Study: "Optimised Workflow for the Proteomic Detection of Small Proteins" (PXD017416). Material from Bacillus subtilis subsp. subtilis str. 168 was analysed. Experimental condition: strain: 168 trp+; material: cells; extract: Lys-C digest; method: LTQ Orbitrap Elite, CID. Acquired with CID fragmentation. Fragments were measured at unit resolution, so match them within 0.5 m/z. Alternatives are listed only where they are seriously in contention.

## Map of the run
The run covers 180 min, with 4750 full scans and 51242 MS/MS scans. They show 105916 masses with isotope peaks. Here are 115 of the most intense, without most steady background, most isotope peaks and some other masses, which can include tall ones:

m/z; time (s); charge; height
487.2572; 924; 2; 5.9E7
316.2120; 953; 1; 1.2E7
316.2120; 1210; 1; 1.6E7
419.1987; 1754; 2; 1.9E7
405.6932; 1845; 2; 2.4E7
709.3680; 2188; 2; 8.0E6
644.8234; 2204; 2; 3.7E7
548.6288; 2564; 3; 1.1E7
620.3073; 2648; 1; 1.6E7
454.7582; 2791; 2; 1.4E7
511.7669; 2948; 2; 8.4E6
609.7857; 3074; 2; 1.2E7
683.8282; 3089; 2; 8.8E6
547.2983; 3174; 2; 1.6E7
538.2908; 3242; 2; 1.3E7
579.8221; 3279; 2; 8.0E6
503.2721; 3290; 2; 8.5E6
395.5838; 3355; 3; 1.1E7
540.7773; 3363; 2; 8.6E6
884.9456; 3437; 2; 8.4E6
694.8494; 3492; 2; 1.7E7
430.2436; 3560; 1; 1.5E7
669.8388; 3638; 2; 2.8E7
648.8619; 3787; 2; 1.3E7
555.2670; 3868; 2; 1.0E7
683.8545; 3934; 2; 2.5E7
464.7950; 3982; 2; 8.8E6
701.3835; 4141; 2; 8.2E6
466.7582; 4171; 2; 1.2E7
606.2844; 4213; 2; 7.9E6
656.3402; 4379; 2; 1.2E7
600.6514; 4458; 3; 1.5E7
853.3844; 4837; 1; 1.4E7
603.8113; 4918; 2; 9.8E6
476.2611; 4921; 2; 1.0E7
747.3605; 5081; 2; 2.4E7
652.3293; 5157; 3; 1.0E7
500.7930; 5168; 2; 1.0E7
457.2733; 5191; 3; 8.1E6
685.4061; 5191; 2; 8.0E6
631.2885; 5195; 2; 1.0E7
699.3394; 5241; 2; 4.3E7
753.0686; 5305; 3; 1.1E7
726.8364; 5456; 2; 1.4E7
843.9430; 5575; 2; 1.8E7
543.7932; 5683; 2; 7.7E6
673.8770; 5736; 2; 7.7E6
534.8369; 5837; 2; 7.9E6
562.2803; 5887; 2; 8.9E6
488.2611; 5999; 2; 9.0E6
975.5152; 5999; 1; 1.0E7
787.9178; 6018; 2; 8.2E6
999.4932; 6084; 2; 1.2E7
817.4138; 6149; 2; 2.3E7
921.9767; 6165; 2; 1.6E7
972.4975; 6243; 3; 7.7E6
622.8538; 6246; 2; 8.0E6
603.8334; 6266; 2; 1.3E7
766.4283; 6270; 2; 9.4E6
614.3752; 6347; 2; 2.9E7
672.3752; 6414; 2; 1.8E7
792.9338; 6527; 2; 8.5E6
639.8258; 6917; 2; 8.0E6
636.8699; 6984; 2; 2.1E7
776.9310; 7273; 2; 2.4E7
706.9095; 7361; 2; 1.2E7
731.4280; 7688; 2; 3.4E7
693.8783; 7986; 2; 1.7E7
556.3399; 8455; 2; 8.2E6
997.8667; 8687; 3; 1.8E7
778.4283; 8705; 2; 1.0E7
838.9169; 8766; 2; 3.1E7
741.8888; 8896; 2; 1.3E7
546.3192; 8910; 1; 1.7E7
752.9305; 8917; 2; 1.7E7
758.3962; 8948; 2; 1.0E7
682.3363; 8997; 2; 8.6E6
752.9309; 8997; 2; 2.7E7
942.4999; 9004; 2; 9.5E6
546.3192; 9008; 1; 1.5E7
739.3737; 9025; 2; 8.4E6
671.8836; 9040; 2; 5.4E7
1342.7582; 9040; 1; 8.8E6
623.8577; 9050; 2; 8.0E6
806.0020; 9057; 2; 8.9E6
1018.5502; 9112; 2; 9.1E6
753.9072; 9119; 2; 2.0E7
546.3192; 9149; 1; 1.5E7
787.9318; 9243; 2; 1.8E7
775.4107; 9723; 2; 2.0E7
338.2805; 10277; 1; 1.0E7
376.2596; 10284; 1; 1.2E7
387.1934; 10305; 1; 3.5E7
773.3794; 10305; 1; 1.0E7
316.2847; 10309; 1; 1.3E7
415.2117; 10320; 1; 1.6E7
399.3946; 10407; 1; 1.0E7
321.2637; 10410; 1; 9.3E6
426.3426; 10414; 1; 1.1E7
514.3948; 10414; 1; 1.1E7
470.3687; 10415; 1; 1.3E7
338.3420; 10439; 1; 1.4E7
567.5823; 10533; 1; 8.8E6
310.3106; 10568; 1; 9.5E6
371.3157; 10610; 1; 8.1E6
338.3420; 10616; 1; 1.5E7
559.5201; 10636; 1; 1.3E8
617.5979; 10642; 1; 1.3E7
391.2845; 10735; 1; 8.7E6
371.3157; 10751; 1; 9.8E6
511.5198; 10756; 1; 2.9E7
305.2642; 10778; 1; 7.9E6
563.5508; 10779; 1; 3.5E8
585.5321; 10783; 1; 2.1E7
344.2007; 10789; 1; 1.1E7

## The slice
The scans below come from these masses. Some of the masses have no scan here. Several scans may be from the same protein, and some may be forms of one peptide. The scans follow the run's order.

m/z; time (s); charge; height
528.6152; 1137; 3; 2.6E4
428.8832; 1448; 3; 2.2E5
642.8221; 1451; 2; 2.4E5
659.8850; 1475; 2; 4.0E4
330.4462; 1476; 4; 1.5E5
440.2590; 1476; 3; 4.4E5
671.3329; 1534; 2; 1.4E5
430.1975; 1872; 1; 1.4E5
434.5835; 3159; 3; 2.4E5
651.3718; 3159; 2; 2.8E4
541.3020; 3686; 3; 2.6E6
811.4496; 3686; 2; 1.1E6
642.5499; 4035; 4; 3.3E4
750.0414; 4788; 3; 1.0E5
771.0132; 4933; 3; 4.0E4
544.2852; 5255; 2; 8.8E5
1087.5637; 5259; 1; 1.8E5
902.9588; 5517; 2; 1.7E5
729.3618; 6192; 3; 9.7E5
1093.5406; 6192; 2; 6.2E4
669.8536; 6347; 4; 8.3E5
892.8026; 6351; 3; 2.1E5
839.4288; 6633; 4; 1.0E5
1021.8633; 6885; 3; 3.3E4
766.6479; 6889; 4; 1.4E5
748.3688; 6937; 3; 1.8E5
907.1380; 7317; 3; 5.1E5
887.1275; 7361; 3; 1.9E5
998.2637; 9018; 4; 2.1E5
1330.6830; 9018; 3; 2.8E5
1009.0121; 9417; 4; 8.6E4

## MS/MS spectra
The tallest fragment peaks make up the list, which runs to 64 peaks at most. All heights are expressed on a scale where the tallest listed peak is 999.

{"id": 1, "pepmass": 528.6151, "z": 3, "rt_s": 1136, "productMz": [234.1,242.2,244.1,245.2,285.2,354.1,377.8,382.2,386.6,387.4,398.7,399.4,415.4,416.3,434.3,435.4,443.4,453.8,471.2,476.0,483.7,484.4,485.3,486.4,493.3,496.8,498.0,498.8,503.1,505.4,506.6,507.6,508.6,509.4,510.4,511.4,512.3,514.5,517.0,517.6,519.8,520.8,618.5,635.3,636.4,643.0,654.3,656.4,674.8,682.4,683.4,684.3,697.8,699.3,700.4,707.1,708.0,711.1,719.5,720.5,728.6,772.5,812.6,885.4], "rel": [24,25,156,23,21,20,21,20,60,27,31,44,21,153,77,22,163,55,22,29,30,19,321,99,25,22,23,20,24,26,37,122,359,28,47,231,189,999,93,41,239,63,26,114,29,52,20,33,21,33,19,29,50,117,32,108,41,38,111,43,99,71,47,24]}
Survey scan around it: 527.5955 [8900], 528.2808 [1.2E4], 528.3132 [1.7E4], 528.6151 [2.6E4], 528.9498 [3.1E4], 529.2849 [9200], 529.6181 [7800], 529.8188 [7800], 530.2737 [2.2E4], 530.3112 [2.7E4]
Assigned peaks:
- 635.3: y6
- 772.5: y7 +H
- 885.4: y8 +I
- 443.4: y8(2+)
- 507.6: y9(2+) +E
- 643.0: y12(2+) +GNV
- 707.1: y13(2+) +K
- 471.2: b4
- 699.3: b6 +VE
- 812.6: b7 +I
- 719.5: b13(2+)
- 682.4: b6-NH3
- 517.0: b9-H2O(2+)
- 636.4: y6 M+1
- 683.4: b6-NH3 M+1
- 700.4: b6 M+1
Ranked matches:
1. K(+43.01)KGNVEIHTNAMAK (0.35)
2. (+43.01)-KKGNVEIHTNAMAK (0.35)
3. KK(+43.01)GNVEIHTNAMAK (0.15)
Too few site-determining ions to place the modification firmly.
From: Dihydrolipoyl dehydrogenase (pdhD, P21880)

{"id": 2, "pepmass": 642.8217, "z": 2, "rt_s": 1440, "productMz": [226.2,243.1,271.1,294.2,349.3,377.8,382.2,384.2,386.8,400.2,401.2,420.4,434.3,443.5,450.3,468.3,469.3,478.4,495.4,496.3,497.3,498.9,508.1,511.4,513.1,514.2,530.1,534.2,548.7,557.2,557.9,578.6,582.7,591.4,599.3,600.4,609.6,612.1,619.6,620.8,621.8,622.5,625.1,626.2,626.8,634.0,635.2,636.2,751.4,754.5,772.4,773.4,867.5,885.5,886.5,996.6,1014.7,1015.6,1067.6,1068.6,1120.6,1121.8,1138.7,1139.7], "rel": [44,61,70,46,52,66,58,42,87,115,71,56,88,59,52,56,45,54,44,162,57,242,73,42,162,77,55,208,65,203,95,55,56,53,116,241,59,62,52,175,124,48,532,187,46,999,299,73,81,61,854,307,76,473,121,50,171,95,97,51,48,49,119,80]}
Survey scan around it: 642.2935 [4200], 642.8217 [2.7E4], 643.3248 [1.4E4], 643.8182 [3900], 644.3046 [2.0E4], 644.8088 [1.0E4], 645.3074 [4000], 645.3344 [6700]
Assigned peaks:
- 349.3: y3 +MAK
- 420.4: y4 +A
- 534.2: y5 +N
- 772.4: y7 +HT
- 386.8: y7(2+)
- 885.5: y8 +I
- 443.5: y8(2+)
- 1014.7: y9 +E
- 557.2: y10(2+) +V
- 271.1: b3 +GNV
- 400.2: b4 +E
- 513.1: b5 +I
- 751.4: b7 +HT
- 1067.6: b10 +NAM
- 1138.7: b11 +A
- 754.5: y7-H2O
- 867.5: y8-H2O
- 434.3: y8-H2O(2+)
- 996.6: y9-H2O
- 498.9: y9-H2O(2+)
- 382.2: b4-H2O
- 495.4: b5-H2O
- 496.3: b5-NH3
- 1120.6: b11-H2O
- 243.1: a3
- 634.0: precursor-H2O(2+)
- 497.3: b5-NH3 M+1
- 773.4: y7 M+1
- 886.5: y8 M+1
- 1015.6: y9 M+1
- 1068.6: b10 M+1
- 1139.7: b11 M+1
Ranked matches:
1. GNVEIHTNAMAK (0.99)
From: Dihydrolipoyl dehydrogenase (pdhD, P21880)

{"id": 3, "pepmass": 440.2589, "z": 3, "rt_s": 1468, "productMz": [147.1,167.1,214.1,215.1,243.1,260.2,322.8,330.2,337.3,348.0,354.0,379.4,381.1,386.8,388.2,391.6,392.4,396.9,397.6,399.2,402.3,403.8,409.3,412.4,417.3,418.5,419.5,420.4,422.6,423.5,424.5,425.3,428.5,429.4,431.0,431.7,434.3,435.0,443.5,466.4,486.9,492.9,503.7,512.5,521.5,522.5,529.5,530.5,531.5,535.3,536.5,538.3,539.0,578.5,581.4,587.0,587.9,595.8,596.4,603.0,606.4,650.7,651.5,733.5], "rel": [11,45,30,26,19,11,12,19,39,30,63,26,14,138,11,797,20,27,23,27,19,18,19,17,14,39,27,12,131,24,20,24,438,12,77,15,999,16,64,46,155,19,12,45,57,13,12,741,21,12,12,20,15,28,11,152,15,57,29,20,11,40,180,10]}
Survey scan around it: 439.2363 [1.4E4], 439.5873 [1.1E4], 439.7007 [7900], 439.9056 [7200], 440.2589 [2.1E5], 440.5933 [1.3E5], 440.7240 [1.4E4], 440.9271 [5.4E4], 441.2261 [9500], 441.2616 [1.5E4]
Assigned peaks:
- 337.3: y5(2+)
- 386.8: y6(2+) +V
- 486.9: y8(2+) +SL
- 595.8: y10(2+) +MS
- 391.6: b10(3+)
- 399.2: y3-NH3
- 530.5: y9(2+) or b9(2+)
- 587.0: b10(2+) or y10-H2O(2+)
Ranked matches:
1. QMSSLVTRRLK (0.99)
From: Dihydrolipoyl dehydrogenase (pdhD, P21880)

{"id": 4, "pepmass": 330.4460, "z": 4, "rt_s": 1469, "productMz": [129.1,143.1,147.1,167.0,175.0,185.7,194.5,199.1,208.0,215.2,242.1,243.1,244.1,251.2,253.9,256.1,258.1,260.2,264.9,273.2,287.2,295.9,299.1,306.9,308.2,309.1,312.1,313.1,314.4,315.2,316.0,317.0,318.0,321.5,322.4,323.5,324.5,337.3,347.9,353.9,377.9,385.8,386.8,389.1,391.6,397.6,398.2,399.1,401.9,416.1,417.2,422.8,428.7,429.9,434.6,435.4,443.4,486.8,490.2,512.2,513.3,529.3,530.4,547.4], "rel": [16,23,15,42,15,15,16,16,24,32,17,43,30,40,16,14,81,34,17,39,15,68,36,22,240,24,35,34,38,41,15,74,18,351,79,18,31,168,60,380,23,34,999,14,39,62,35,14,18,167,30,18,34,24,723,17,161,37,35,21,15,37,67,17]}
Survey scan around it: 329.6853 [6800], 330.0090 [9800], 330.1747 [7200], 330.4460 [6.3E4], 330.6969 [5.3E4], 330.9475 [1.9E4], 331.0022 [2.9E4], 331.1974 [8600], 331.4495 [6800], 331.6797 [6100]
Assigned peaks:
- 337.3: y5(2+)
- 386.8: y6(2+) +V
- 258.1: y6(3+)
- 353.9: y9(3+) or b9(3+)
- 416.1: y3 or b4-H2O
- 443.4: y7(2+) or b8-H2O(2+)
Ranked matches:
1. QMSSLVTRRLK (0.99)
From: Dihydrolipoyl dehydrogenase (pdhD, P21880)

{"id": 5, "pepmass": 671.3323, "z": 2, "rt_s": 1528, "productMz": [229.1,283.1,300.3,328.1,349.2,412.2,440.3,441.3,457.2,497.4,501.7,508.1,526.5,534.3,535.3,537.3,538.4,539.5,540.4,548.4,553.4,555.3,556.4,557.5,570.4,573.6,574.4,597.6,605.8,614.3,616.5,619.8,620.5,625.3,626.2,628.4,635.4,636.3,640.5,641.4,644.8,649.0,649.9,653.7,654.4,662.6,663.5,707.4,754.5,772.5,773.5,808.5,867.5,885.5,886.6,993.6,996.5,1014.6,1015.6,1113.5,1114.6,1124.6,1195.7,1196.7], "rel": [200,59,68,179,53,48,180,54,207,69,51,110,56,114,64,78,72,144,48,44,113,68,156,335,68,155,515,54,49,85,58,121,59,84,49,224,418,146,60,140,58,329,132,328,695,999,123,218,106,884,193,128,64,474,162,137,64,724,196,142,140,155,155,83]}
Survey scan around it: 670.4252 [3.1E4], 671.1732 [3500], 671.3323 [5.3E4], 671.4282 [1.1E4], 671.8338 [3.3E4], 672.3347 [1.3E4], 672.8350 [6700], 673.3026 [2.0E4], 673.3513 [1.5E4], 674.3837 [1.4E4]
Relative to scan 2, this peptide measures about 57.02 Da heavier. Recurring here: that scan's y3, y5, y7, y8, y9 and y10(2+). Shifted by that mass: that scan's b3 to 328.1, b4 to 457.2, b5 to 570.4, b7 to 808.5, b10 to 1124.6.
Assigned peaks:
- 349.2: y3 +MAK
- 534.3: y5 +NA
- 635.4: y6 +T
- 772.5: y7 +H
- 885.5: y8 +I
- 1014.6: y9 +E
- 508.1: y9(2+)
- 1113.5: y10 +V
- 557.5: y10(2+)
- 614.3: y11(2+) +N
- 229.1: b2 +(+57.02)-GN
- 328.1: b3 +V
- 457.2: b4 +E
- 570.4: b5 +I
- 707.4: b6 +H
- 808.5: b7 +T
- 993.6: b9 +NA
- 1124.6: b10 +M
- 1195.7: b11 +A
- 754.5: y7-H2O
- 867.5: y8-H2O
- 996.5: y9-H2O
- 548.4: y10-H2O(2+)
- 440.3: b4-NH3
- 553.4: b5-NH3
- 300.3: a3
- 662.6: precursor-H2O(2+)
- 441.3: b4-NH3 M+1
- 636.3: y6 M+1
- 773.5: y7 M+1
- 886.6: y8 M+1
- 1015.6: y9 M+1
- 1196.7: b11 M+1
Ranked matches:
1. (+57.02)-GNVEIHTNAMAK (0.85)
From: Dihydrolipoyl dehydrogenase (pdhD, P21880)

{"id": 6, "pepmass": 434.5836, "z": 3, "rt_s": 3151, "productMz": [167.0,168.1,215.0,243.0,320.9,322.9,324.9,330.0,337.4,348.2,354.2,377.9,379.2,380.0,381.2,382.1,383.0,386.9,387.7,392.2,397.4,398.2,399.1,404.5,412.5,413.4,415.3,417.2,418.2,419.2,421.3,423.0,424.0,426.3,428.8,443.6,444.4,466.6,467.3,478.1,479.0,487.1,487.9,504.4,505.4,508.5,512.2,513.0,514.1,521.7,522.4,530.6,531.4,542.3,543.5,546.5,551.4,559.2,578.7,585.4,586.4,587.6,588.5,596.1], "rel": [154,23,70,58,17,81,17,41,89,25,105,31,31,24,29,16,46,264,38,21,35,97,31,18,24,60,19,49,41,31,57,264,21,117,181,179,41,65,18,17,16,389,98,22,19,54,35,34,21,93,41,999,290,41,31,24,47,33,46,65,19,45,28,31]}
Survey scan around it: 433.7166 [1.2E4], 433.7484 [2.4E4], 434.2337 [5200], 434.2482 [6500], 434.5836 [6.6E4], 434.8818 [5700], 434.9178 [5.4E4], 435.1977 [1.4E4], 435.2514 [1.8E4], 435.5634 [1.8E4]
Relative to scan 3, this peptide measures about 17.03 Da lighter. The peaks in common include that scan's y5(2+), y6(2+) and y8(2+).
Assigned peaks:
- 337.4: y5(2+)
- 386.9: y6(2+) +V
- 443.6: y7(2+) +L
- 487.1: y8(2+) +S
- 530.6: y9(2+) +S
- 354.2: y9(3+)
- 243.0: b2 +(-17.03)-QM
- 417.2: b4 +SS
- 521.7: b9(2+) or y9-H2O(2+)
- 428.8: precursor-H2O(3+)
Ranked matches:
1. (-17.03)-QMSSLVTRRLK (0.99)
From: Dihydrolipoyl dehydrogenase (pdhD, P21880)

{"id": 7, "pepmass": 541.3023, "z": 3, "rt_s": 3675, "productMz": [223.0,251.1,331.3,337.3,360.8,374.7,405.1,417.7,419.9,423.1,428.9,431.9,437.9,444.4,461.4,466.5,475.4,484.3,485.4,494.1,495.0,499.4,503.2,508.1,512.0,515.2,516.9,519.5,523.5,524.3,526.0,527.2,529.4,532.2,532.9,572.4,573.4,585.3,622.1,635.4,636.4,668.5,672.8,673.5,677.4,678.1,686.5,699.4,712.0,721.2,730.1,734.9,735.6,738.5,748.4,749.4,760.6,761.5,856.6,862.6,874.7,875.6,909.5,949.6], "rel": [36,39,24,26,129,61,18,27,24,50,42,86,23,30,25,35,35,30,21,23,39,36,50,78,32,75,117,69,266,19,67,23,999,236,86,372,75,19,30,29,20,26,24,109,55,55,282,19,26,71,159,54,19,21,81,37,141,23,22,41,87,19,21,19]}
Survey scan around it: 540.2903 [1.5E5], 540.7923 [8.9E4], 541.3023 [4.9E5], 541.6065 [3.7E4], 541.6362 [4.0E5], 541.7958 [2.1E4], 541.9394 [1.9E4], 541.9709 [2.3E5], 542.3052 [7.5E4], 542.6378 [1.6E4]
Assigned peaks:
- 331.3: y3 +ALK
- 444.4: y4 +L
- 515.2: y5 +A
- 572.4: y6 +G
- 673.5: y7 +T
- 337.3: y7(2+)
- 760.6: y8 +S
- 874.7: y9 +N
- 437.9: y9(2+)
- 622.1: y12(2+) +RVL
- 686.5: y13(2+) +E
- 730.1: y14(2+) +S
- 251.1: b2 +YS
- 635.4: b5 +ERV
- 748.4: b6 +L
- 862.6: b7 +N
- 431.9: b7(2+)
- 949.6: b8 +S
- 475.4: b8(2+)
- 526.0: b9(2+) +T
- 738.5: b14(2+)
- 516.9: b9-H2O(2+)
- 573.4: y6 M+1
- 749.4: b6 M+1
- 761.5: y8 M+1
- 875.6: y9 M+1
Ranked matches:
1. YSERVLNSTGALALK (0.99)
From: Dihydrolipoyl dehydrogenase (pdhD, P21880)

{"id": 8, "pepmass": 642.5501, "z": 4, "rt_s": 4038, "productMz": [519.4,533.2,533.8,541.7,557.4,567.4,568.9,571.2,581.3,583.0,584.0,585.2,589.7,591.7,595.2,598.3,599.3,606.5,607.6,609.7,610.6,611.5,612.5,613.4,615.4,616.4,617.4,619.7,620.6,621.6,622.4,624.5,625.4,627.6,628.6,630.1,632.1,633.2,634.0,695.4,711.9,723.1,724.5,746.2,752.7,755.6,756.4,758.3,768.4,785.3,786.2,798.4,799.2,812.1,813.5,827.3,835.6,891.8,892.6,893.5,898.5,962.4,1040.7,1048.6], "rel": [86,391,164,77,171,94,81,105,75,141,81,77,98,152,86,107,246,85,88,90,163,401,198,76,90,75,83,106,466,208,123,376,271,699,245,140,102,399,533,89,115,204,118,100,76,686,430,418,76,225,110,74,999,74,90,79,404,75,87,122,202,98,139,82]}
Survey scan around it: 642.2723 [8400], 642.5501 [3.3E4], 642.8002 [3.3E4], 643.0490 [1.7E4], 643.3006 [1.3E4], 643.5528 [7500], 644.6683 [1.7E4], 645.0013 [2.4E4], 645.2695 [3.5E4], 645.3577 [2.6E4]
Assigned peaks:
- 711.9: y11(2+)
- 755.6: y12(2+) +S
- 835.6: y13(2+) +C(+57.02)
- 891.8: y14(2+) +I
- 799.2: y19(3+)
- 785.3: b6
- 898.5: b7 +I
- 1040.7: b16(2+)
- 768.4: b6-NH3
- 786.2: b6 M+1
Ranked matches:
1. (+43.01)-EEVRVEIC(+57.02)SEC(+57.02)HPFYTGRQK (0.35)
From: Large ribosomal subunit protein bL31 (rpmE, Q03223), if the peptide is right

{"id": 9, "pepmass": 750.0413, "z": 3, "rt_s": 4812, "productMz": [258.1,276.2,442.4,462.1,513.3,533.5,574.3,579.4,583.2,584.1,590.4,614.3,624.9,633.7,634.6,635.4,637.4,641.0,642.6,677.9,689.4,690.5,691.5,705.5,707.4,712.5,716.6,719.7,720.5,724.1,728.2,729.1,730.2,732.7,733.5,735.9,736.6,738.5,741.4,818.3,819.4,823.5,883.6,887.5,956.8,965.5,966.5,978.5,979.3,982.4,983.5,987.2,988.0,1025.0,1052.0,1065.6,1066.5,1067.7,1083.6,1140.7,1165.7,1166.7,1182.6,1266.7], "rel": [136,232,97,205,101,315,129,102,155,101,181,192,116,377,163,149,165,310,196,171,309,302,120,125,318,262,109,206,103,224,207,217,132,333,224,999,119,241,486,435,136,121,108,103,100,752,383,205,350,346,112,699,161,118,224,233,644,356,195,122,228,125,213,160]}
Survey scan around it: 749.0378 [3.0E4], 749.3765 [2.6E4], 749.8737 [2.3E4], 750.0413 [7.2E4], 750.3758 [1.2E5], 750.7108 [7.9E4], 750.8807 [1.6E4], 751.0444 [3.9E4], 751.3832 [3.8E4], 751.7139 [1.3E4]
Assigned peaks:
- 276.2: y2 +EK
- 462.1: y4 +GE
- 590.4: y5 +K
- 689.4: y6 +V
- 965.5: y8 +FE
- 1066.5: y9 +T
- 1165.7: y10 +V
- 1266.7: y11 +T
- 633.7: y11(2+)
- 641.0: y17(3+)
- 1025.0: y18(2+) +E
- 614.3: b5
- 442.4: b8(2+) +PDG
- 982.4: b9 +V
- 1083.6: b10 +T
- 1182.6: b11 +V
- 642.6: b12(2+) +T
- 987.2: b18(2+)
- 258.1: y2-H2O
- 624.9: y11-H2O(2+)
- 818.3: y7 or y15(2+)
- 1065.6: y19-H2O(2+) or b10-H2O
- 966.5: y8 M+1
- 983.5: b9 M+1
- 1067.7: y9 M+1
- 1166.7: y10 M+1
Ranked matches:
1. (+43.01)-GVEERPDGVTVTFEVKGEEK (0.85)
From: Dihydrolipoyl dehydrogenase (pdhD, P21880)

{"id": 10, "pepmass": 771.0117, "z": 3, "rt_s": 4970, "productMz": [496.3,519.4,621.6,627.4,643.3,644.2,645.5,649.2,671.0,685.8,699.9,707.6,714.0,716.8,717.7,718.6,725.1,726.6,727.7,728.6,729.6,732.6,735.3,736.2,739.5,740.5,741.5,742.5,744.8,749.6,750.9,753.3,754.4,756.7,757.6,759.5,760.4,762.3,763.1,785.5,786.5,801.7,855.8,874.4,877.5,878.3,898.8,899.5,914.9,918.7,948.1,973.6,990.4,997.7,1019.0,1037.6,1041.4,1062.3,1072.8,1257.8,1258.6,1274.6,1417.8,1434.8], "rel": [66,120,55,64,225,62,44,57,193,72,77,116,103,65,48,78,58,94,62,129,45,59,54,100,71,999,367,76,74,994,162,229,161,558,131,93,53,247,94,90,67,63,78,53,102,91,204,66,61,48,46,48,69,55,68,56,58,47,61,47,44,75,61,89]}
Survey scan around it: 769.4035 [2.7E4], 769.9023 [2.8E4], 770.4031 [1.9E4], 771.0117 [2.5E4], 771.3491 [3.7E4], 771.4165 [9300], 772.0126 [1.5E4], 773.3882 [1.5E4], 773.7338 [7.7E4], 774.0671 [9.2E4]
Assigned peaks: no assignments
Ranked matches: unassigned

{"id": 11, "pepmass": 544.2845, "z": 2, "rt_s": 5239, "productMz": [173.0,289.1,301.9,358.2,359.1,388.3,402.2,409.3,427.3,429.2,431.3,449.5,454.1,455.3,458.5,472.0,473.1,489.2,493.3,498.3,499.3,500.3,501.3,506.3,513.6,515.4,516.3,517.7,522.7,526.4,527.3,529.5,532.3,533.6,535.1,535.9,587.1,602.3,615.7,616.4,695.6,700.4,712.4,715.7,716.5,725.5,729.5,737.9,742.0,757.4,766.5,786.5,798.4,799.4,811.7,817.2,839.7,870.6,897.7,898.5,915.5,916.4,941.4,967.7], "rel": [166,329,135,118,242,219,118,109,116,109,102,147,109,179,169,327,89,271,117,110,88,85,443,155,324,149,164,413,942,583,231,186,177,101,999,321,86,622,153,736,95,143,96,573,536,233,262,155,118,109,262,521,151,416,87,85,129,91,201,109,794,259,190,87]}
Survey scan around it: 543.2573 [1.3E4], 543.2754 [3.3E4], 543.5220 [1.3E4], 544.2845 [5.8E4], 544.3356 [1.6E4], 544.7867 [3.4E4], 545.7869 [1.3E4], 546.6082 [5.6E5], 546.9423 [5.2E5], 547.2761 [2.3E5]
Assigned peaks:
- 289.1: y3 +AAK
- 388.3: y4 +V
- 501.3: y5 +I
- 616.4: y6 +D
- 729.5: y7 +L
- 786.5: y8 +G
- 915.5: y9 +E
- 458.5: y9(2+)
- 173.0: b1 +(+43.01)-E
- 359.1: b3 +EG
- 700.4: b6 +LDI
- 799.4: b7 +V
- 870.6: b8 +A
- 941.4: b9 +A
- 712.4: y7-NH3
- 535.1: precursor-H2O(2+)
- 916.4: y9 M+1
Ranked matches:
1. (+43.01)-EEGLDIVAAK (0.90)
From: Dihydrolipoyl dehydrogenase (pdhD, P21880)

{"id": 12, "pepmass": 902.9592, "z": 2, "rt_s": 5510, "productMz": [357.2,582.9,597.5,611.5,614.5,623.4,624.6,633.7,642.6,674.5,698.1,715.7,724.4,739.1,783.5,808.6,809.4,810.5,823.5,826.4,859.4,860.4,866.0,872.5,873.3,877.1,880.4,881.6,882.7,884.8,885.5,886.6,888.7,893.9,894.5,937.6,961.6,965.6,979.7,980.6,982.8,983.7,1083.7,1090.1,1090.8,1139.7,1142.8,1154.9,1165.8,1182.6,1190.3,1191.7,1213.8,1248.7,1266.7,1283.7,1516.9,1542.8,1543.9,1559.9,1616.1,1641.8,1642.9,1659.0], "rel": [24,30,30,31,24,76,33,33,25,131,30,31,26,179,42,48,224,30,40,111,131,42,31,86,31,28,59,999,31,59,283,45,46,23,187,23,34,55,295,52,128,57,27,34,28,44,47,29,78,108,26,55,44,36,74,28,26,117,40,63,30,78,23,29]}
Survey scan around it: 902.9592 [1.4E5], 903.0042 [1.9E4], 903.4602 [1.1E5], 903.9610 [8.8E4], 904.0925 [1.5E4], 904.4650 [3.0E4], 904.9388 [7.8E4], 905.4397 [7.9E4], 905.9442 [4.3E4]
Against scan 9, this peptide measures about 443.20 Da lighter. Shared peaks include scan 9's b10 and b11. Moved by the same mass: scan 9's y9 to 623.4 (y5 here), y11 to 823.5 (y7 here).
Assigned peaks:
- 623.4: y5
- 823.5: y7 +TV
- 979.7: y9 +GV
- 1191.7: y11 +PD
- 674.5: y12(2+) +R
- 739.1: y13(2+) +E
- 826.4: b7
- 1083.7: b10 +GVT
- 1182.6: b11 +V
- 1283.7: b12 +T
- 1559.9: b14 +FE
- 1659.0: b15 +V
- 961.6: y9-H2O
- 809.4: b7-NH3
- 965.6: b9-NH3
- 1266.7: b12-NH3
- 1542.8: b14-NH3
- 1641.8: b15-NH3
- 624.6: y5 M+1
- 810.5: b7-NH3 M+1
- 980.6: y9 M+1
- 1543.9: b14-NH3 M+1
- 1642.9: b15-NH3 M+1
Ranked matches:
1. (+43.01)-GVEERPDGVTVTFEVK (0.85)
From: Dihydrolipoyl dehydrogenase (pdhD, P21880)

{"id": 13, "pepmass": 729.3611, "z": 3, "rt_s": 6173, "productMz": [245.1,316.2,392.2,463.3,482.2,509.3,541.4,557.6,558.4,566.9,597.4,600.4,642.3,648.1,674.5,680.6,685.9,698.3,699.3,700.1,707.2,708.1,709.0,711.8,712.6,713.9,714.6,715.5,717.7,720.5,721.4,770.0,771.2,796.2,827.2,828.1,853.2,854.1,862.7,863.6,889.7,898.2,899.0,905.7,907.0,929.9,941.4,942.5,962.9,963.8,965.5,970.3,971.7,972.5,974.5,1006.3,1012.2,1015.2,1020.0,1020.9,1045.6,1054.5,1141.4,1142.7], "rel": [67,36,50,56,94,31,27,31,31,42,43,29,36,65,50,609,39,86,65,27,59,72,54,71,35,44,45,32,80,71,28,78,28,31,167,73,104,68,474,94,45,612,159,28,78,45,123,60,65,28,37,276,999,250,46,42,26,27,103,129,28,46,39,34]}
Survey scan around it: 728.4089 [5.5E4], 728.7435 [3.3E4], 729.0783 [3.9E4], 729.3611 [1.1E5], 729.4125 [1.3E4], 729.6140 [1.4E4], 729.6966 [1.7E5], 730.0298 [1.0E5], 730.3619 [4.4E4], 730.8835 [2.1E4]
Assigned peaks:
- 482.2: y4
- 597.4: y5 +D
- 698.3: y6 +T
- 941.4: y8 +NE
- 1054.5: y9 +L
- 1141.4: y10 +S
- 770.0: y14(2+)
- 827.2: y15(2+) +N
- 862.7: y16(2+) +A
- 898.2: y17(2+) +A
- 971.7: y18(2+) +F
- 1020.0: y19(2+) +P
- 245.1: b2 +FP
- 392.2: b3 +F
- 463.3: b4 +A
- 1045.6: b10
- 566.9: b11(2+) +S
- 853.2: b16(2+)
- 1020.9: b19(2+) +GFM
- 680.6: b13(2+) or y19(3+)
- 942.5: y8 M+1
Ranked matches:
1. FPFAANGRALSLNETDGFMK (0.99)
From: Dihydrolipoyl dehydrogenase (pdhD, P21880)

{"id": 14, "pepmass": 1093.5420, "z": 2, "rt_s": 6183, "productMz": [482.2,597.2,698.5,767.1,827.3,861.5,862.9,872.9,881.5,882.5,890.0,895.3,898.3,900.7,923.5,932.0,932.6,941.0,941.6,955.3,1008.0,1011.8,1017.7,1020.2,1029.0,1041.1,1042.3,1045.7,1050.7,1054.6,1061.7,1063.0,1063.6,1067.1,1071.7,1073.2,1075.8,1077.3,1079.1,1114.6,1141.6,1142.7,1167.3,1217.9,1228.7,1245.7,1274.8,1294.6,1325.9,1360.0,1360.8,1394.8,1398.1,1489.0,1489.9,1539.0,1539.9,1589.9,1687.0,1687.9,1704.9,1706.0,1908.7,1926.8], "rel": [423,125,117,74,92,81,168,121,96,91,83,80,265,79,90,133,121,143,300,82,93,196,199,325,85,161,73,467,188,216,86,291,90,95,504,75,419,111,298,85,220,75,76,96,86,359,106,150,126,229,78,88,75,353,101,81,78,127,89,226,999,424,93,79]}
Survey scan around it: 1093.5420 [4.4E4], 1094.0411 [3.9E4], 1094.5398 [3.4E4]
The same neutral mass as scan 13, at another charge and at about the same time. Shared peaks include scan 13's y5, y6, y8, y9, y10, y16(2+), y17(2+) and y19(2+).
Assigned peaks:
- 482.2: y4
- 597.2: y5 +D
- 698.5: y6 +T
- 827.3: y7 +E
- 941.6: y8 +N
- 1054.6: y9 +L
- 1141.6: y10 +S
- 1325.9: y12 +AL
- 1539.0: y14 +GR
- 862.9: y16(2+) +AN
- 898.3: y17(2+) +A
- 1020.2: y19(2+) +PF
- 861.5: b8
- 932.6: b9 +A
- 1045.7: b10 +L
- 1245.7: b12 +SL
- 1360.0: b13 +N
- 1489.0: b14 +E
- 1589.9: b15 +T
- 1704.9: b16 +D
- 881.5: b17(2+) +G
- 955.3: b18(2+) +F
- 923.5: y8-H2O
- 1114.6: b11-H2O
- 1228.7: b12-NH3
- 1687.0: b16-H2O
- 1687.9: b16-NH3
- 1017.7: a10
- 1142.7: y10 M+1
- 1360.8: b13 M+1
- 1489.9: b14 M+1
- 1539.9: y14 M+1
- 1706.0: b16 M+1
Ranked matches:
1. FPFAANGRALSLNETDGFMK (0.99)
From: Dihydrolipoyl dehydrogenase (pdhD, P21880)

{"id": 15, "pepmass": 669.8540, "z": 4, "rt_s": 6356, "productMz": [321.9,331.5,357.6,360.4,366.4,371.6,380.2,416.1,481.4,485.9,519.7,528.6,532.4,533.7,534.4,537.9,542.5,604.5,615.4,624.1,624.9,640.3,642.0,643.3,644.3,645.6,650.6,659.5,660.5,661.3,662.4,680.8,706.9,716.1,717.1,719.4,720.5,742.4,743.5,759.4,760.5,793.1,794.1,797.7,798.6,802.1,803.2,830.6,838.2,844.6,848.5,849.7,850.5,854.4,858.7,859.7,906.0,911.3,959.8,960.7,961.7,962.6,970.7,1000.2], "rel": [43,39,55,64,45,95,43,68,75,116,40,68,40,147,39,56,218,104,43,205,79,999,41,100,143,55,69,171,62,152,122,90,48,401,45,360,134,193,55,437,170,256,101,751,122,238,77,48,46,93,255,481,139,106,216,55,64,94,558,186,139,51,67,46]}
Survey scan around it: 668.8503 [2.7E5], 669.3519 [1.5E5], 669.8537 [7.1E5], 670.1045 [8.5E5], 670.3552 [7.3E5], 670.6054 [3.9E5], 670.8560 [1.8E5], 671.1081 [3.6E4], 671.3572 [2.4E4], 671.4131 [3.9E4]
Assigned peaks:
- 662.4: y6
- 719.4: y7 +G
- 360.4: y7(2+)
- 848.5: y8 +E
- 481.4: y9(2+) +I
- 537.9: y10(2+) +I
- 680.8: y13(2+) +IGD
- 797.7: y15(2+) +YA
- 854.4: y16(2+) +I
- 911.3: y17(2+) +N
- 959.8: y18(2+) +P
- 640.3: y18(3+)
- 759.4: b6
- 380.2: b6(2+)
- 485.9: b8(2+) +PN
- 542.5: b9(2+) +I
- 659.5: b11(2+) +YA
- 802.1: b14(2+) +IGD
- 858.7: b15(2+) +I
- 644.3: y6-H2O
- 830.6: y8-H2O
- 643.3: b5-NH3
- 742.4: b6-NH3
- 793.1: b14-H2O(2+)
- 849.7: b15-H2O(2+)
- 624.1: y12(2+) or b10(2+)
- 716.1: y14(2+) or b12(2+)
- 720.5: y7 M+1
- 743.5: b6-NH3 M+1
- 760.5: b6 M+1
Ranked matches:
1. QC(+57.02)RTNVPNIYAIGDIIEGPPLAHK (0.99)
From: Dihydrolipoyl dehydrogenase (pdhD, P21880)

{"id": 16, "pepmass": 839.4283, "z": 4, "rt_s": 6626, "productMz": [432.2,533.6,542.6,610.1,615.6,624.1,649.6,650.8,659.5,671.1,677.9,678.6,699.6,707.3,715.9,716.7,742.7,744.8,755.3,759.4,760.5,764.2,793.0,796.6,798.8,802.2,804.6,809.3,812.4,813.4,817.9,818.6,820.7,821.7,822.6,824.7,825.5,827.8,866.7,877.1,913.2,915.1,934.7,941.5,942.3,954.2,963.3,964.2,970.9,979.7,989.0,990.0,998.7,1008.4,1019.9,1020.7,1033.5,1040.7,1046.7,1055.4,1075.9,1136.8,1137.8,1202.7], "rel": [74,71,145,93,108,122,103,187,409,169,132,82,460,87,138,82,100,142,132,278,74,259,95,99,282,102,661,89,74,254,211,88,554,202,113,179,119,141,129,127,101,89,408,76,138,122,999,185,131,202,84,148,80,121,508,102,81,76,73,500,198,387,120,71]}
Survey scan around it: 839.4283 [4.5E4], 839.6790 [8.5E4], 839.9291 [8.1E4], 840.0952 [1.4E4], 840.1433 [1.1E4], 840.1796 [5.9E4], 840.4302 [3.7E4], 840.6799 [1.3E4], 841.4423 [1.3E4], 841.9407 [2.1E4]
Relative to scan 15, the neutral mass is about 678.30 Da heavier. Recurring here: that scan's b6, b11(2+) and b14(2+). Shifted by that mass, divided by the ion's charge: scan 15's y7(2+) to 699.6 (y13(2+) here), y9(2+) to 820.7 (y15(2+) here), y10(2+) to 877.1 (y16(2+) here), y13(2+) to 1019.9 (y19(2+) here), y15(2+) to 1136.8 (y21(2+) here).
Assigned peaks:
- 1033.5: y9
- 671.1: y12(2+) +PPL
- 699.6: y13(2+) +G
- 820.7: y15(2+) +IE
- 877.1: y16(2+) +I
- 934.7: y17(2+) +D
- 963.3: y18(2+) +G
- 1019.9: y19(2+) +I
- 1055.4: y20(2+) +A
- 1136.8: y21(2+) +Y
- 759.4: b6
- 659.5: b11(2+)
- 715.9: b12(2+) +I
- 802.2: b14(2+) +GD
- 915.1: b16(2+) +II
- 979.7: b17(2+) +E
- 1008.4: b27(3+) or b18(2+)
- 760.5: b6 M+1
Ranked matches:
1. QC(+57.02)RTNVPNIYAIGDIIEGPPLAHK(+43.01)ASYEGK (0.65)
2. QC(+57.02)RTNVPNIYAIGDIIEGPPLAHKASYEGK(+43.01) (0.15)
Too few site-determining ions to place the modification firmly.
From: Dihydrolipoyl dehydrogenase (pdhD, P21880), if the peptide is right

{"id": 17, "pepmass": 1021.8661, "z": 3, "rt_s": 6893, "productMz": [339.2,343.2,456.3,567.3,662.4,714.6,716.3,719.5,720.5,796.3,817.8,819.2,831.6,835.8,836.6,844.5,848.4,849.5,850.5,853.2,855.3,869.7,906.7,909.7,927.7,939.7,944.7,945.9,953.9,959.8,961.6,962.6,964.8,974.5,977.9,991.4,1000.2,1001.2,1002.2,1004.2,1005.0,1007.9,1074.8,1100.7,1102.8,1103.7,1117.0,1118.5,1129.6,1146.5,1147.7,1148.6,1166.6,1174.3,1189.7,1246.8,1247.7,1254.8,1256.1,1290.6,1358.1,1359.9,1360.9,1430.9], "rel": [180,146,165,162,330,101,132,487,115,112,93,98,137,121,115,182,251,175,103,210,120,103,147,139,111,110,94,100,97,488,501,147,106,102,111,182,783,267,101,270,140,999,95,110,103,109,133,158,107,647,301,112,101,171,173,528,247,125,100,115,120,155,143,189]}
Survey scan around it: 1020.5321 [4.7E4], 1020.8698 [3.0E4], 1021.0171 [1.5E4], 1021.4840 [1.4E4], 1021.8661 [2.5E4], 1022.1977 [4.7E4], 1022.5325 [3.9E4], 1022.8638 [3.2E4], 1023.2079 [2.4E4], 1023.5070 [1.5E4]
Assigned peaks:
- 662.4: y6
- 719.5: y7 +G
- 961.6: y9 +IE
- 1074.8: y10 +I
- 1189.7: y11 +D
- 1246.8: y12 +G
- 1359.9: y13 +I
- 1430.9: y14 +A
- 959.8: y18(2+)
- 1117.0: y21(2+) +TNV
- 1146.5: b9
- 853.2: b14(2+)
- 909.7: b15(2+) +I
- 1000.2: y19-H2O(2+)
- 1129.6: b9-NH3
- 1118.5: a9
- 720.5: y7 M+1
- 962.6: y9 M+1
- 1147.7: b9 M+1
- 1247.7: y12 M+1
- 1360.9: y13 M+1
Ranked matches:
1. (+43.01)-TDKQC(+57.02)RTNVPNIYAIGDIIEGPPLAHK (0.20)
2. TDK(+43.01)QC(+57.02)RTNVPNIYAIGDIIEGPPLAHK (0.15)
Too few site-determining ions to place the modification firmly.
From: Dihydrolipoyl dehydrogenase (pdhD, P21880), if the peptide is right

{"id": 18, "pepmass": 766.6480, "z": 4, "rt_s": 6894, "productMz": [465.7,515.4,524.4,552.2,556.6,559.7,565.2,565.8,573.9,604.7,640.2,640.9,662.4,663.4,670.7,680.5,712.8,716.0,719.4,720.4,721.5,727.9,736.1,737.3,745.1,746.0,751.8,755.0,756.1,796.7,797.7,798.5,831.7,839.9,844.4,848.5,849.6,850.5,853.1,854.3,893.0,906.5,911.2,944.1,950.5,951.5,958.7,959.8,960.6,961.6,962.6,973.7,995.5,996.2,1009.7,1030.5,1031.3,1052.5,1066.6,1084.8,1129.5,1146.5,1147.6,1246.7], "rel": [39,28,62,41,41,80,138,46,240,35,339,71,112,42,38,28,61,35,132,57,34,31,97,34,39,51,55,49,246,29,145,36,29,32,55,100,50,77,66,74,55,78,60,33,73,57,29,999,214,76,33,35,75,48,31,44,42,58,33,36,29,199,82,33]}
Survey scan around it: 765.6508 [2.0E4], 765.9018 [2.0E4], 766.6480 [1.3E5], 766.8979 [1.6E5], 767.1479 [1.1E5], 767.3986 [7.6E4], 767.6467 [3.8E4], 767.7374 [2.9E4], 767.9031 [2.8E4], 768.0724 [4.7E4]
Compared with scan 15, this peptide measures about 387.18 Da heavier. The peaks in common include that scan's y6, y7, y8, y13(2+), y15(2+), y18(2+) and y18(3+). Moved by the same mass, divided by the ion's charge: scan 15's b6 to 1146.5 (b9 here), b6(2+) to 573.9 (b9(2+) here), b9(2+) to 736.1 (b12(2+) here), b14(2+) to 995.5 (b17(2+) here).
Assigned peaks:
- 662.4: y6
- 719.4: y7 +G
- 848.5: y8 +E
- 1246.7: y12
- 680.5: y13(2+) +I
- 716.0: y14(2+) +A
- 797.7: y15(2+) +Y
- 959.8: y18(2+) +PNI
- 640.2: y18(3+)
- 1146.5: b9
- 573.9: b9(2+)
- 736.1: b12(2+) +PNI
- 995.5: b17(2+)
- 1129.5: b9-NH3
- 663.4: y6 M+1
- 720.4: y7 M+1
- 849.6: y8 M+1
- 1147.6: b9 M+1
Ranked matches:
1. (+43.01)-TDKQC(+57.02)RTNVPNIYAIGDIIEGPPLAHK (0.55)
2. TDK(+43.01)QC(+57.02)RTNVPNIYAIGDIIEGPPLAHK (0.10)
Too few site-determining ions to place the modification firmly.
From: Dihydrolipoyl dehydrogenase (pdhD, P21880), if the peptide is right

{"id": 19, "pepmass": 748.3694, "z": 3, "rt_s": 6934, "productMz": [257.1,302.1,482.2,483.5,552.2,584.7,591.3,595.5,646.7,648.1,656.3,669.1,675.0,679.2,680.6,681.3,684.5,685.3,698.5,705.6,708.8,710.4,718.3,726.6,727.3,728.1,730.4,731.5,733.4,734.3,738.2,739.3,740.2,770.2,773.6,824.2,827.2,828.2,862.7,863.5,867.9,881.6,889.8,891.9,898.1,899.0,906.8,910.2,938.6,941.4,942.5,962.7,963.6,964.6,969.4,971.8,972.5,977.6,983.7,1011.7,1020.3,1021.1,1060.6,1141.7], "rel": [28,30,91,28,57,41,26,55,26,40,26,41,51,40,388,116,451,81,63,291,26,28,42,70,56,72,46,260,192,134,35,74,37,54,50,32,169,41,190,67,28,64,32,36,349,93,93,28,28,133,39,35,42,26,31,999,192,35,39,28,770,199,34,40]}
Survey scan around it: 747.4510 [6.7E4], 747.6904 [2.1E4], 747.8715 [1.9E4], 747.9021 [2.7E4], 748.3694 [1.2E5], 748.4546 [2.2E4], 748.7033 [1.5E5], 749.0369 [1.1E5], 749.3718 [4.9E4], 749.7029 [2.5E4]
Relative to scan 14, the neutral mass is about 57.02 Da heavier. Recurring here: that scan's y4, y6, y8, y10, y16(2+), y17(2+) and y19(2+). Moved by the same mass, divided by the ion's charge: scan 14's b17(2+) to 910.2, b18(2+) to 983.7.
Assigned peaks:
- 482.2: y4
- 698.5: y6 +TD
- 941.4: y8 +NE
- 1141.7: y10 +SL
- 862.7: y16(2+)
- 898.1: y17(2+) +A
- 971.8: y18(2+) +F
- 1020.3: y19(2+) +P
- 680.6: y19(3+)
- 302.1: b2 +(+57.02)-FP
- 591.3: b5 +FAA
- 705.6: b6 +N
- 595.5: b11(2+)
- 773.6: b14(2+) +LNE
- 824.2: b15(2+) +T
- 881.6: b16(2+) +D
- 910.2: b17(2+) +G
- 983.7: b18(2+) +F
- 681.3: y6-NH3
- 827.2: y15(2+) or y7
- 942.5: y8 M+1
Ranked matches:
1. (+57.02)-FPFAANGRALSLNETDGFMK (0.85)
From: Dihydrolipoyl dehydrogenase (pdhD, P21880)

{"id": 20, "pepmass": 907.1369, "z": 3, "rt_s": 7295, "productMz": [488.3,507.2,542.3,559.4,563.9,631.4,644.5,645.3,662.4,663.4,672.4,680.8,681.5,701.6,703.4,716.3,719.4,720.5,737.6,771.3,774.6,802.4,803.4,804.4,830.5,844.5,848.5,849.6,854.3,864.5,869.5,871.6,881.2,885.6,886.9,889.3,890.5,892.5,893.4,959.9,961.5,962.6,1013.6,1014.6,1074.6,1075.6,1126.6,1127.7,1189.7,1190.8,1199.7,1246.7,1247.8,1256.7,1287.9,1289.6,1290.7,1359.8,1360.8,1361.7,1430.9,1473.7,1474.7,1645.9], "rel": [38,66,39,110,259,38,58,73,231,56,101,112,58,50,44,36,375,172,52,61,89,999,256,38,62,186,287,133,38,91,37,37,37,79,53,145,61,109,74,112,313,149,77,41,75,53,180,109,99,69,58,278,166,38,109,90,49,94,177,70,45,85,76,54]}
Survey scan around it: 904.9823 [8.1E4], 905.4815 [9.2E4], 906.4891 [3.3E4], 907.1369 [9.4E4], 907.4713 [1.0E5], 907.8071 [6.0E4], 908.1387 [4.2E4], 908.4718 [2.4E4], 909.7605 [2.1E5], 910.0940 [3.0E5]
Compared with scan 15, the neutral mass is about 43.00 Da heavier. Recurring here: that scan's y6, y7, y8 and y18(2+). Moved by the same mass, divided by the ion's charge: scan 15's b6 to 802.4, b8(2+) to 507.2.
Assigned peaks:
- 662.4: y6
- 719.4: y7 +G
- 848.5: y8 +E
- 961.5: y9 +I
- 1074.6: y10 +I
- 1189.7: y11 +D
- 1246.7: y12 +G
- 1359.8: y13 +I
- 1430.9: y14 +A
- 959.9: y18(2+)
- 488.3: b3 +(+43.01)-QC(+57.02)R
- 703.4: b5 +TN
- 802.4: b6 +V
- 1013.6: b8 +PN
- 507.2: b8(2+)
- 1289.6: b10 +IY
- 1360.8: b11 +A
- 1473.7: b12 +I
- 737.6: b12(2+)
- 1645.9: b14 +GD
- 644.5: y6-H2O
- 830.5: y8-H2O
- 680.8: b11(2+) or y13(2+)
- 1126.6: b9 or b20(2+)
- 663.4: y6 M+1
- 720.5: y7 M+1
- 803.4: b6 M+1
- 849.6: y8 M+1
- 962.6: y9 M+1
- 1014.6: b8 M+1
- 1075.6: y10 M+1
- 1190.8: y11 M+1
- 1247.8: y12 M+1
- 1290.7: b10 M+1
- 1361.7: b11 M+1
- 1474.7: b12 M+1
Ranked matches:
1. (+43.01)-QC(+57.02)RTNVPNIYAIGDIIEGPPLAHK (0.90)
From: Dihydrolipoyl dehydrogenase (pdhD, P21880)

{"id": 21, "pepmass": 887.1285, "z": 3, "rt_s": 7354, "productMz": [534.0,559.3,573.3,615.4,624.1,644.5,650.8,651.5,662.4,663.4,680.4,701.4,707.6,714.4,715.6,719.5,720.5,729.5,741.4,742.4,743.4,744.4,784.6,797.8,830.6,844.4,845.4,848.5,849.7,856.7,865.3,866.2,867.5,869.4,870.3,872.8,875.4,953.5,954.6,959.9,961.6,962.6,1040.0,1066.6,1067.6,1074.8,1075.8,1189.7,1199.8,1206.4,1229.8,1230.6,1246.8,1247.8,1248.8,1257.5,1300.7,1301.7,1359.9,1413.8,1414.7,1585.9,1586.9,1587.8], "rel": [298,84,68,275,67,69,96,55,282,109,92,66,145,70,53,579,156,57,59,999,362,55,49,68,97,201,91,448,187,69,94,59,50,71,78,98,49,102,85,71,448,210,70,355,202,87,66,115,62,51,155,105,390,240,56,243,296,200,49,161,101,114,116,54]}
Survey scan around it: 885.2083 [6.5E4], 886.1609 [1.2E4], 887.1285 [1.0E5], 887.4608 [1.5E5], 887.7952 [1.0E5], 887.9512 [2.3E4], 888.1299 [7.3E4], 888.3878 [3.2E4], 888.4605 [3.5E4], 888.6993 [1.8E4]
Against scan 15, the neutral mass is about 17.02 Da lighter. The peaks in common include scan 15's y6, y7, y8, y13(2+), y15(2+) and y18(2+). Moved by the same mass, divided by the ion's charge: scan 15's b6 to 742.4, b9(2+) to 534.0, b11(2+) to 650.8.
Assigned peaks:
- 662.4: y6
- 719.5: y7 +G
- 848.5: y8 +E
- 961.6: y9 +I
- 1074.8: y10 +I
- 1189.7: y11 +D
- 1246.8: y12 +G
- 624.1: y12(2+)
- 1359.9: y13 +I
- 680.4: y13(2+)
- 797.8: y15(2+) +YA
- 959.9: y18(2+) +PNI
- 742.4: b6
- 953.5: b8 +PN
- 1066.6: b9 +I
- 534.0: b9(2+)
- 1300.7: b11 +YA
- 650.8: b11(2+)
- 1413.8: b12 +I
- 1585.9: b14 +GD
- 1257.5: b23(2+)
- 644.5: y6-H2O
- 701.4: y7-H2O
- 830.6: y8-H2O
- 784.6: b14-H2O(2+)
- 714.4: a6
- 1229.8: y12-NH3 or b10
- 663.4: y6 M+1
- 720.5: y7 M+1
- 743.4: b6 M+1
- 849.7: y8 M+1
- 962.6: y9 M+1
- 1067.6: b9 M+1
- 1075.8: y10 M+1
- 1247.8: y12 M+1
- 1301.7: b11 M+1
- 1414.7: b12 M+1
- 1586.9: b14 M+1
Ranked matches:
1. (-17.03)-QC(+57.02)RTNVPNIYAIGDIIEGPPLAHK (0.99)
From: Dihydrolipoyl dehydrogenase (pdhD, P21880)

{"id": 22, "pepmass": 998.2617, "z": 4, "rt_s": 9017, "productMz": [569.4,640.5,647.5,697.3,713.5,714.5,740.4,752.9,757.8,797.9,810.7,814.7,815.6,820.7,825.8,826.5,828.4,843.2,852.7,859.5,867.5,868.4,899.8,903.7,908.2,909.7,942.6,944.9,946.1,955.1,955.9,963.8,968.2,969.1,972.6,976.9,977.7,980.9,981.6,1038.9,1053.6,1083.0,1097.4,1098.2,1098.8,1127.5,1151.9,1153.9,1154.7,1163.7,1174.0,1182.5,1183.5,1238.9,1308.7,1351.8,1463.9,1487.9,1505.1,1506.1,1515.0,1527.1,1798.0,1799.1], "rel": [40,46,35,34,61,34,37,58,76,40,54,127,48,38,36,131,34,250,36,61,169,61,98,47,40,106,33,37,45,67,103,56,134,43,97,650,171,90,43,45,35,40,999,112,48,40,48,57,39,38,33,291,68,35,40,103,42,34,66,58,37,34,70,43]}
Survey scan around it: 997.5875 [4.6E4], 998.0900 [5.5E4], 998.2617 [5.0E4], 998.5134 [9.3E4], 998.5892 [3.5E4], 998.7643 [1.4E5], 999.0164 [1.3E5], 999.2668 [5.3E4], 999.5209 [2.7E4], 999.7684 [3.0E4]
Assigned peaks:
- 647.5: y6
- 810.7: y7 +Y
- 867.5: y8 +G
- 1053.6: y10 +SV
- 1463.9: y14
- 1097.4: y21(2+)
- 1153.9: y22(2+) +I
- 1182.5: y23(2+) +G
- 1238.9: y24(2+) +L
- 569.4: b6
- 640.5: b7 +A
- 697.3: b8 +G
- 826.5: b9 +E
- 1351.8: b14
- 1515.0: b15 +Y
- 814.7: b16(2+) +L
- 843.2: b17(2+) +G
- 1798.0: b18 +I
- 899.8: b18(2+)
- 868.4: y8 M+1
- 1799.1: b18 M+1
Ranked matches:
1. IAAEAIAGEPAEIDYLGIPAVVFSEPELASVGYTEAQAK (0.90)
From: Dihydrolipoyl dehydrogenase (pdhD, P21880)

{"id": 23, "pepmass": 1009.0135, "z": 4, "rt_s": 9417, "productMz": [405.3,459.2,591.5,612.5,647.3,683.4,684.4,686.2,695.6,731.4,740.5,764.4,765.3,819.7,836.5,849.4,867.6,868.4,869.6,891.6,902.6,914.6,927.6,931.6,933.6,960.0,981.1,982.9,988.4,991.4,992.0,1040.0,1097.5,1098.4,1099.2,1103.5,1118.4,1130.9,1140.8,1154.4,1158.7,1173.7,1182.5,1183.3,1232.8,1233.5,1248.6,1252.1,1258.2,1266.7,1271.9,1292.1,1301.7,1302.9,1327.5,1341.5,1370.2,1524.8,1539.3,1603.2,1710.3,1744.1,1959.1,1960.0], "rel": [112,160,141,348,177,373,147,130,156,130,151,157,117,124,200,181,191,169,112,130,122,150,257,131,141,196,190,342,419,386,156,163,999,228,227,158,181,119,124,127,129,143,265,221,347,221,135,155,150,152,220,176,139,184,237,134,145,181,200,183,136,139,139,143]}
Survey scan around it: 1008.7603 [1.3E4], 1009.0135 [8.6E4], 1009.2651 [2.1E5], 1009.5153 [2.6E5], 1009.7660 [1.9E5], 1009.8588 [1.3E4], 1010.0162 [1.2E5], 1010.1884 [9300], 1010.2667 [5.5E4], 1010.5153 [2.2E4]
Assigned peaks:
- 647.3: y6
- 867.6: y8 +GY
- 1097.5: y21(2+)
- 1182.5: y23(2+) +GI
- 612.5: b6
- 683.4: b7 +A
- 740.5: b8 +G
- 684.4: b7 M+1
Ranked matches:
1. (+43.01)-IAAEAIAGEPAEIDYLGIPAVVFSEPELASVGYTEAQAK (0.40)
From: Dihydrolipoyl dehydrogenase (pdhD, P21880), if the peptide is right

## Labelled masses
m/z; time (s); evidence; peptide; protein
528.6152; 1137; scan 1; K(+43.01)KGNVEIHTNAMAK (site uncertain); pdhD
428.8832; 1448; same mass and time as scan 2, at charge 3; GNVEIHTNAMAK; pdhD
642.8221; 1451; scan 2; GNVEIHTNAMAK; pdhD
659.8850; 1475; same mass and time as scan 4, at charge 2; QMSSLVTRRLK; pdhD
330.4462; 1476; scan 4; QMSSLVTRRLK; pdhD
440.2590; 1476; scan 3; QMSSLVTRRLK; pdhD
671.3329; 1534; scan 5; (+57.02)-GNVEIHTNAMAK; pdhD
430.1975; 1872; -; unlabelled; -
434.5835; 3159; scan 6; (-17.03)-QMSSLVTRRLK; pdhD
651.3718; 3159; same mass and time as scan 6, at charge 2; (-17.03)-QMSSLVTRRLK; pdhD
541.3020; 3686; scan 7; YSERVLNSTGALALK; pdhD
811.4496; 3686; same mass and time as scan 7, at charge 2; YSERVLNSTGALALK; pdhD
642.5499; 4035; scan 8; (+43.01)-EEVRVEIC(+57.02)SEC(+57.02)HPFYTGRQK (only a guess); rpmE, if the peptide is right
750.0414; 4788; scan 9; (+43.01)-GVEERPDGVTVTFEVKGEEK; pdhD
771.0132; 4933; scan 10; unlabelled; -
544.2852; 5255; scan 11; (+43.01)-EEGLDIVAAK; pdhD
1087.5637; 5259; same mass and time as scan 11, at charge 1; (+43.01)-EEGLDIVAAK; pdhD
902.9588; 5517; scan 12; (+43.01)-GVEERPDGVTVTFEVK; pdhD
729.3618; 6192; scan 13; FPFAANGRALSLNETDGFMK; pdhD
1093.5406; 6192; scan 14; FPFAANGRALSLNETDGFMK; pdhD
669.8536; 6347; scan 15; QC(+57.02)RTNVPNIYAIGDIIEGPPLAHK; pdhD
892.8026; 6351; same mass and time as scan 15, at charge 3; QC(+57.02)RTNVPNIYAIGDIIEGPPLAHK; pdhD
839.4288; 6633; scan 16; QC(+57.02)RTNVPNIYAIGDIIEGPPLAHK(+43.01)ASYEGK (uncertain); pdhD, if the peptide is right
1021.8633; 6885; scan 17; (+43.01)-TDKQC(+57.02)RTNVPNIYAIGDIIEGPPLAHK (only a guess); pdhD, if the peptide is right
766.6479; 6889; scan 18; (+43.01)-TDKQC(+57.02)RTNVPNIYAIGDIIEGPPLAHK (uncertain); pdhD, if the peptide is right
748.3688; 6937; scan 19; (+57.02)-FPFAANGRALSLNETDGFMK; pdhD
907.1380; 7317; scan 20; (+43.01)-QC(+57.02)RTNVPNIYAIGDIIEGPPLAHK; pdhD
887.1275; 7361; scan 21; (-17.03)-QC(+57.02)RTNVPNIYAIGDIIEGPPLAHK; pdhD
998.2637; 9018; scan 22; IAAEAIAGEPAEIDYLGIPAVVFSEPELASVGYTEAQAK; pdhD
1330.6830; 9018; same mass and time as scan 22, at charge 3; IAAEAIAGEPAEIDYLGIPAVVFSEPELASVGYTEAQAK; pdhD
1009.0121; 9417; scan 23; (+43.01)-IAAEAIAGEPAEIDYLGIPAVVFSEPELASVGYTEAQAK (only a guess); pdhD, if the peptide is right

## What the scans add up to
- Scans 1, 2, 3, 4, 5, 6, 7, 9, 11, 12, 13, 14, 15, 19, 20, 21 and 22: 10 peptides of Dihydrolipoyl dehydrogenase (pdhD, P21880). These scans cover residues 159-173, 218-262, 302-325 and 332-400 of its 470 residues. Scans 16, 17, 18 and 23 may belong here too.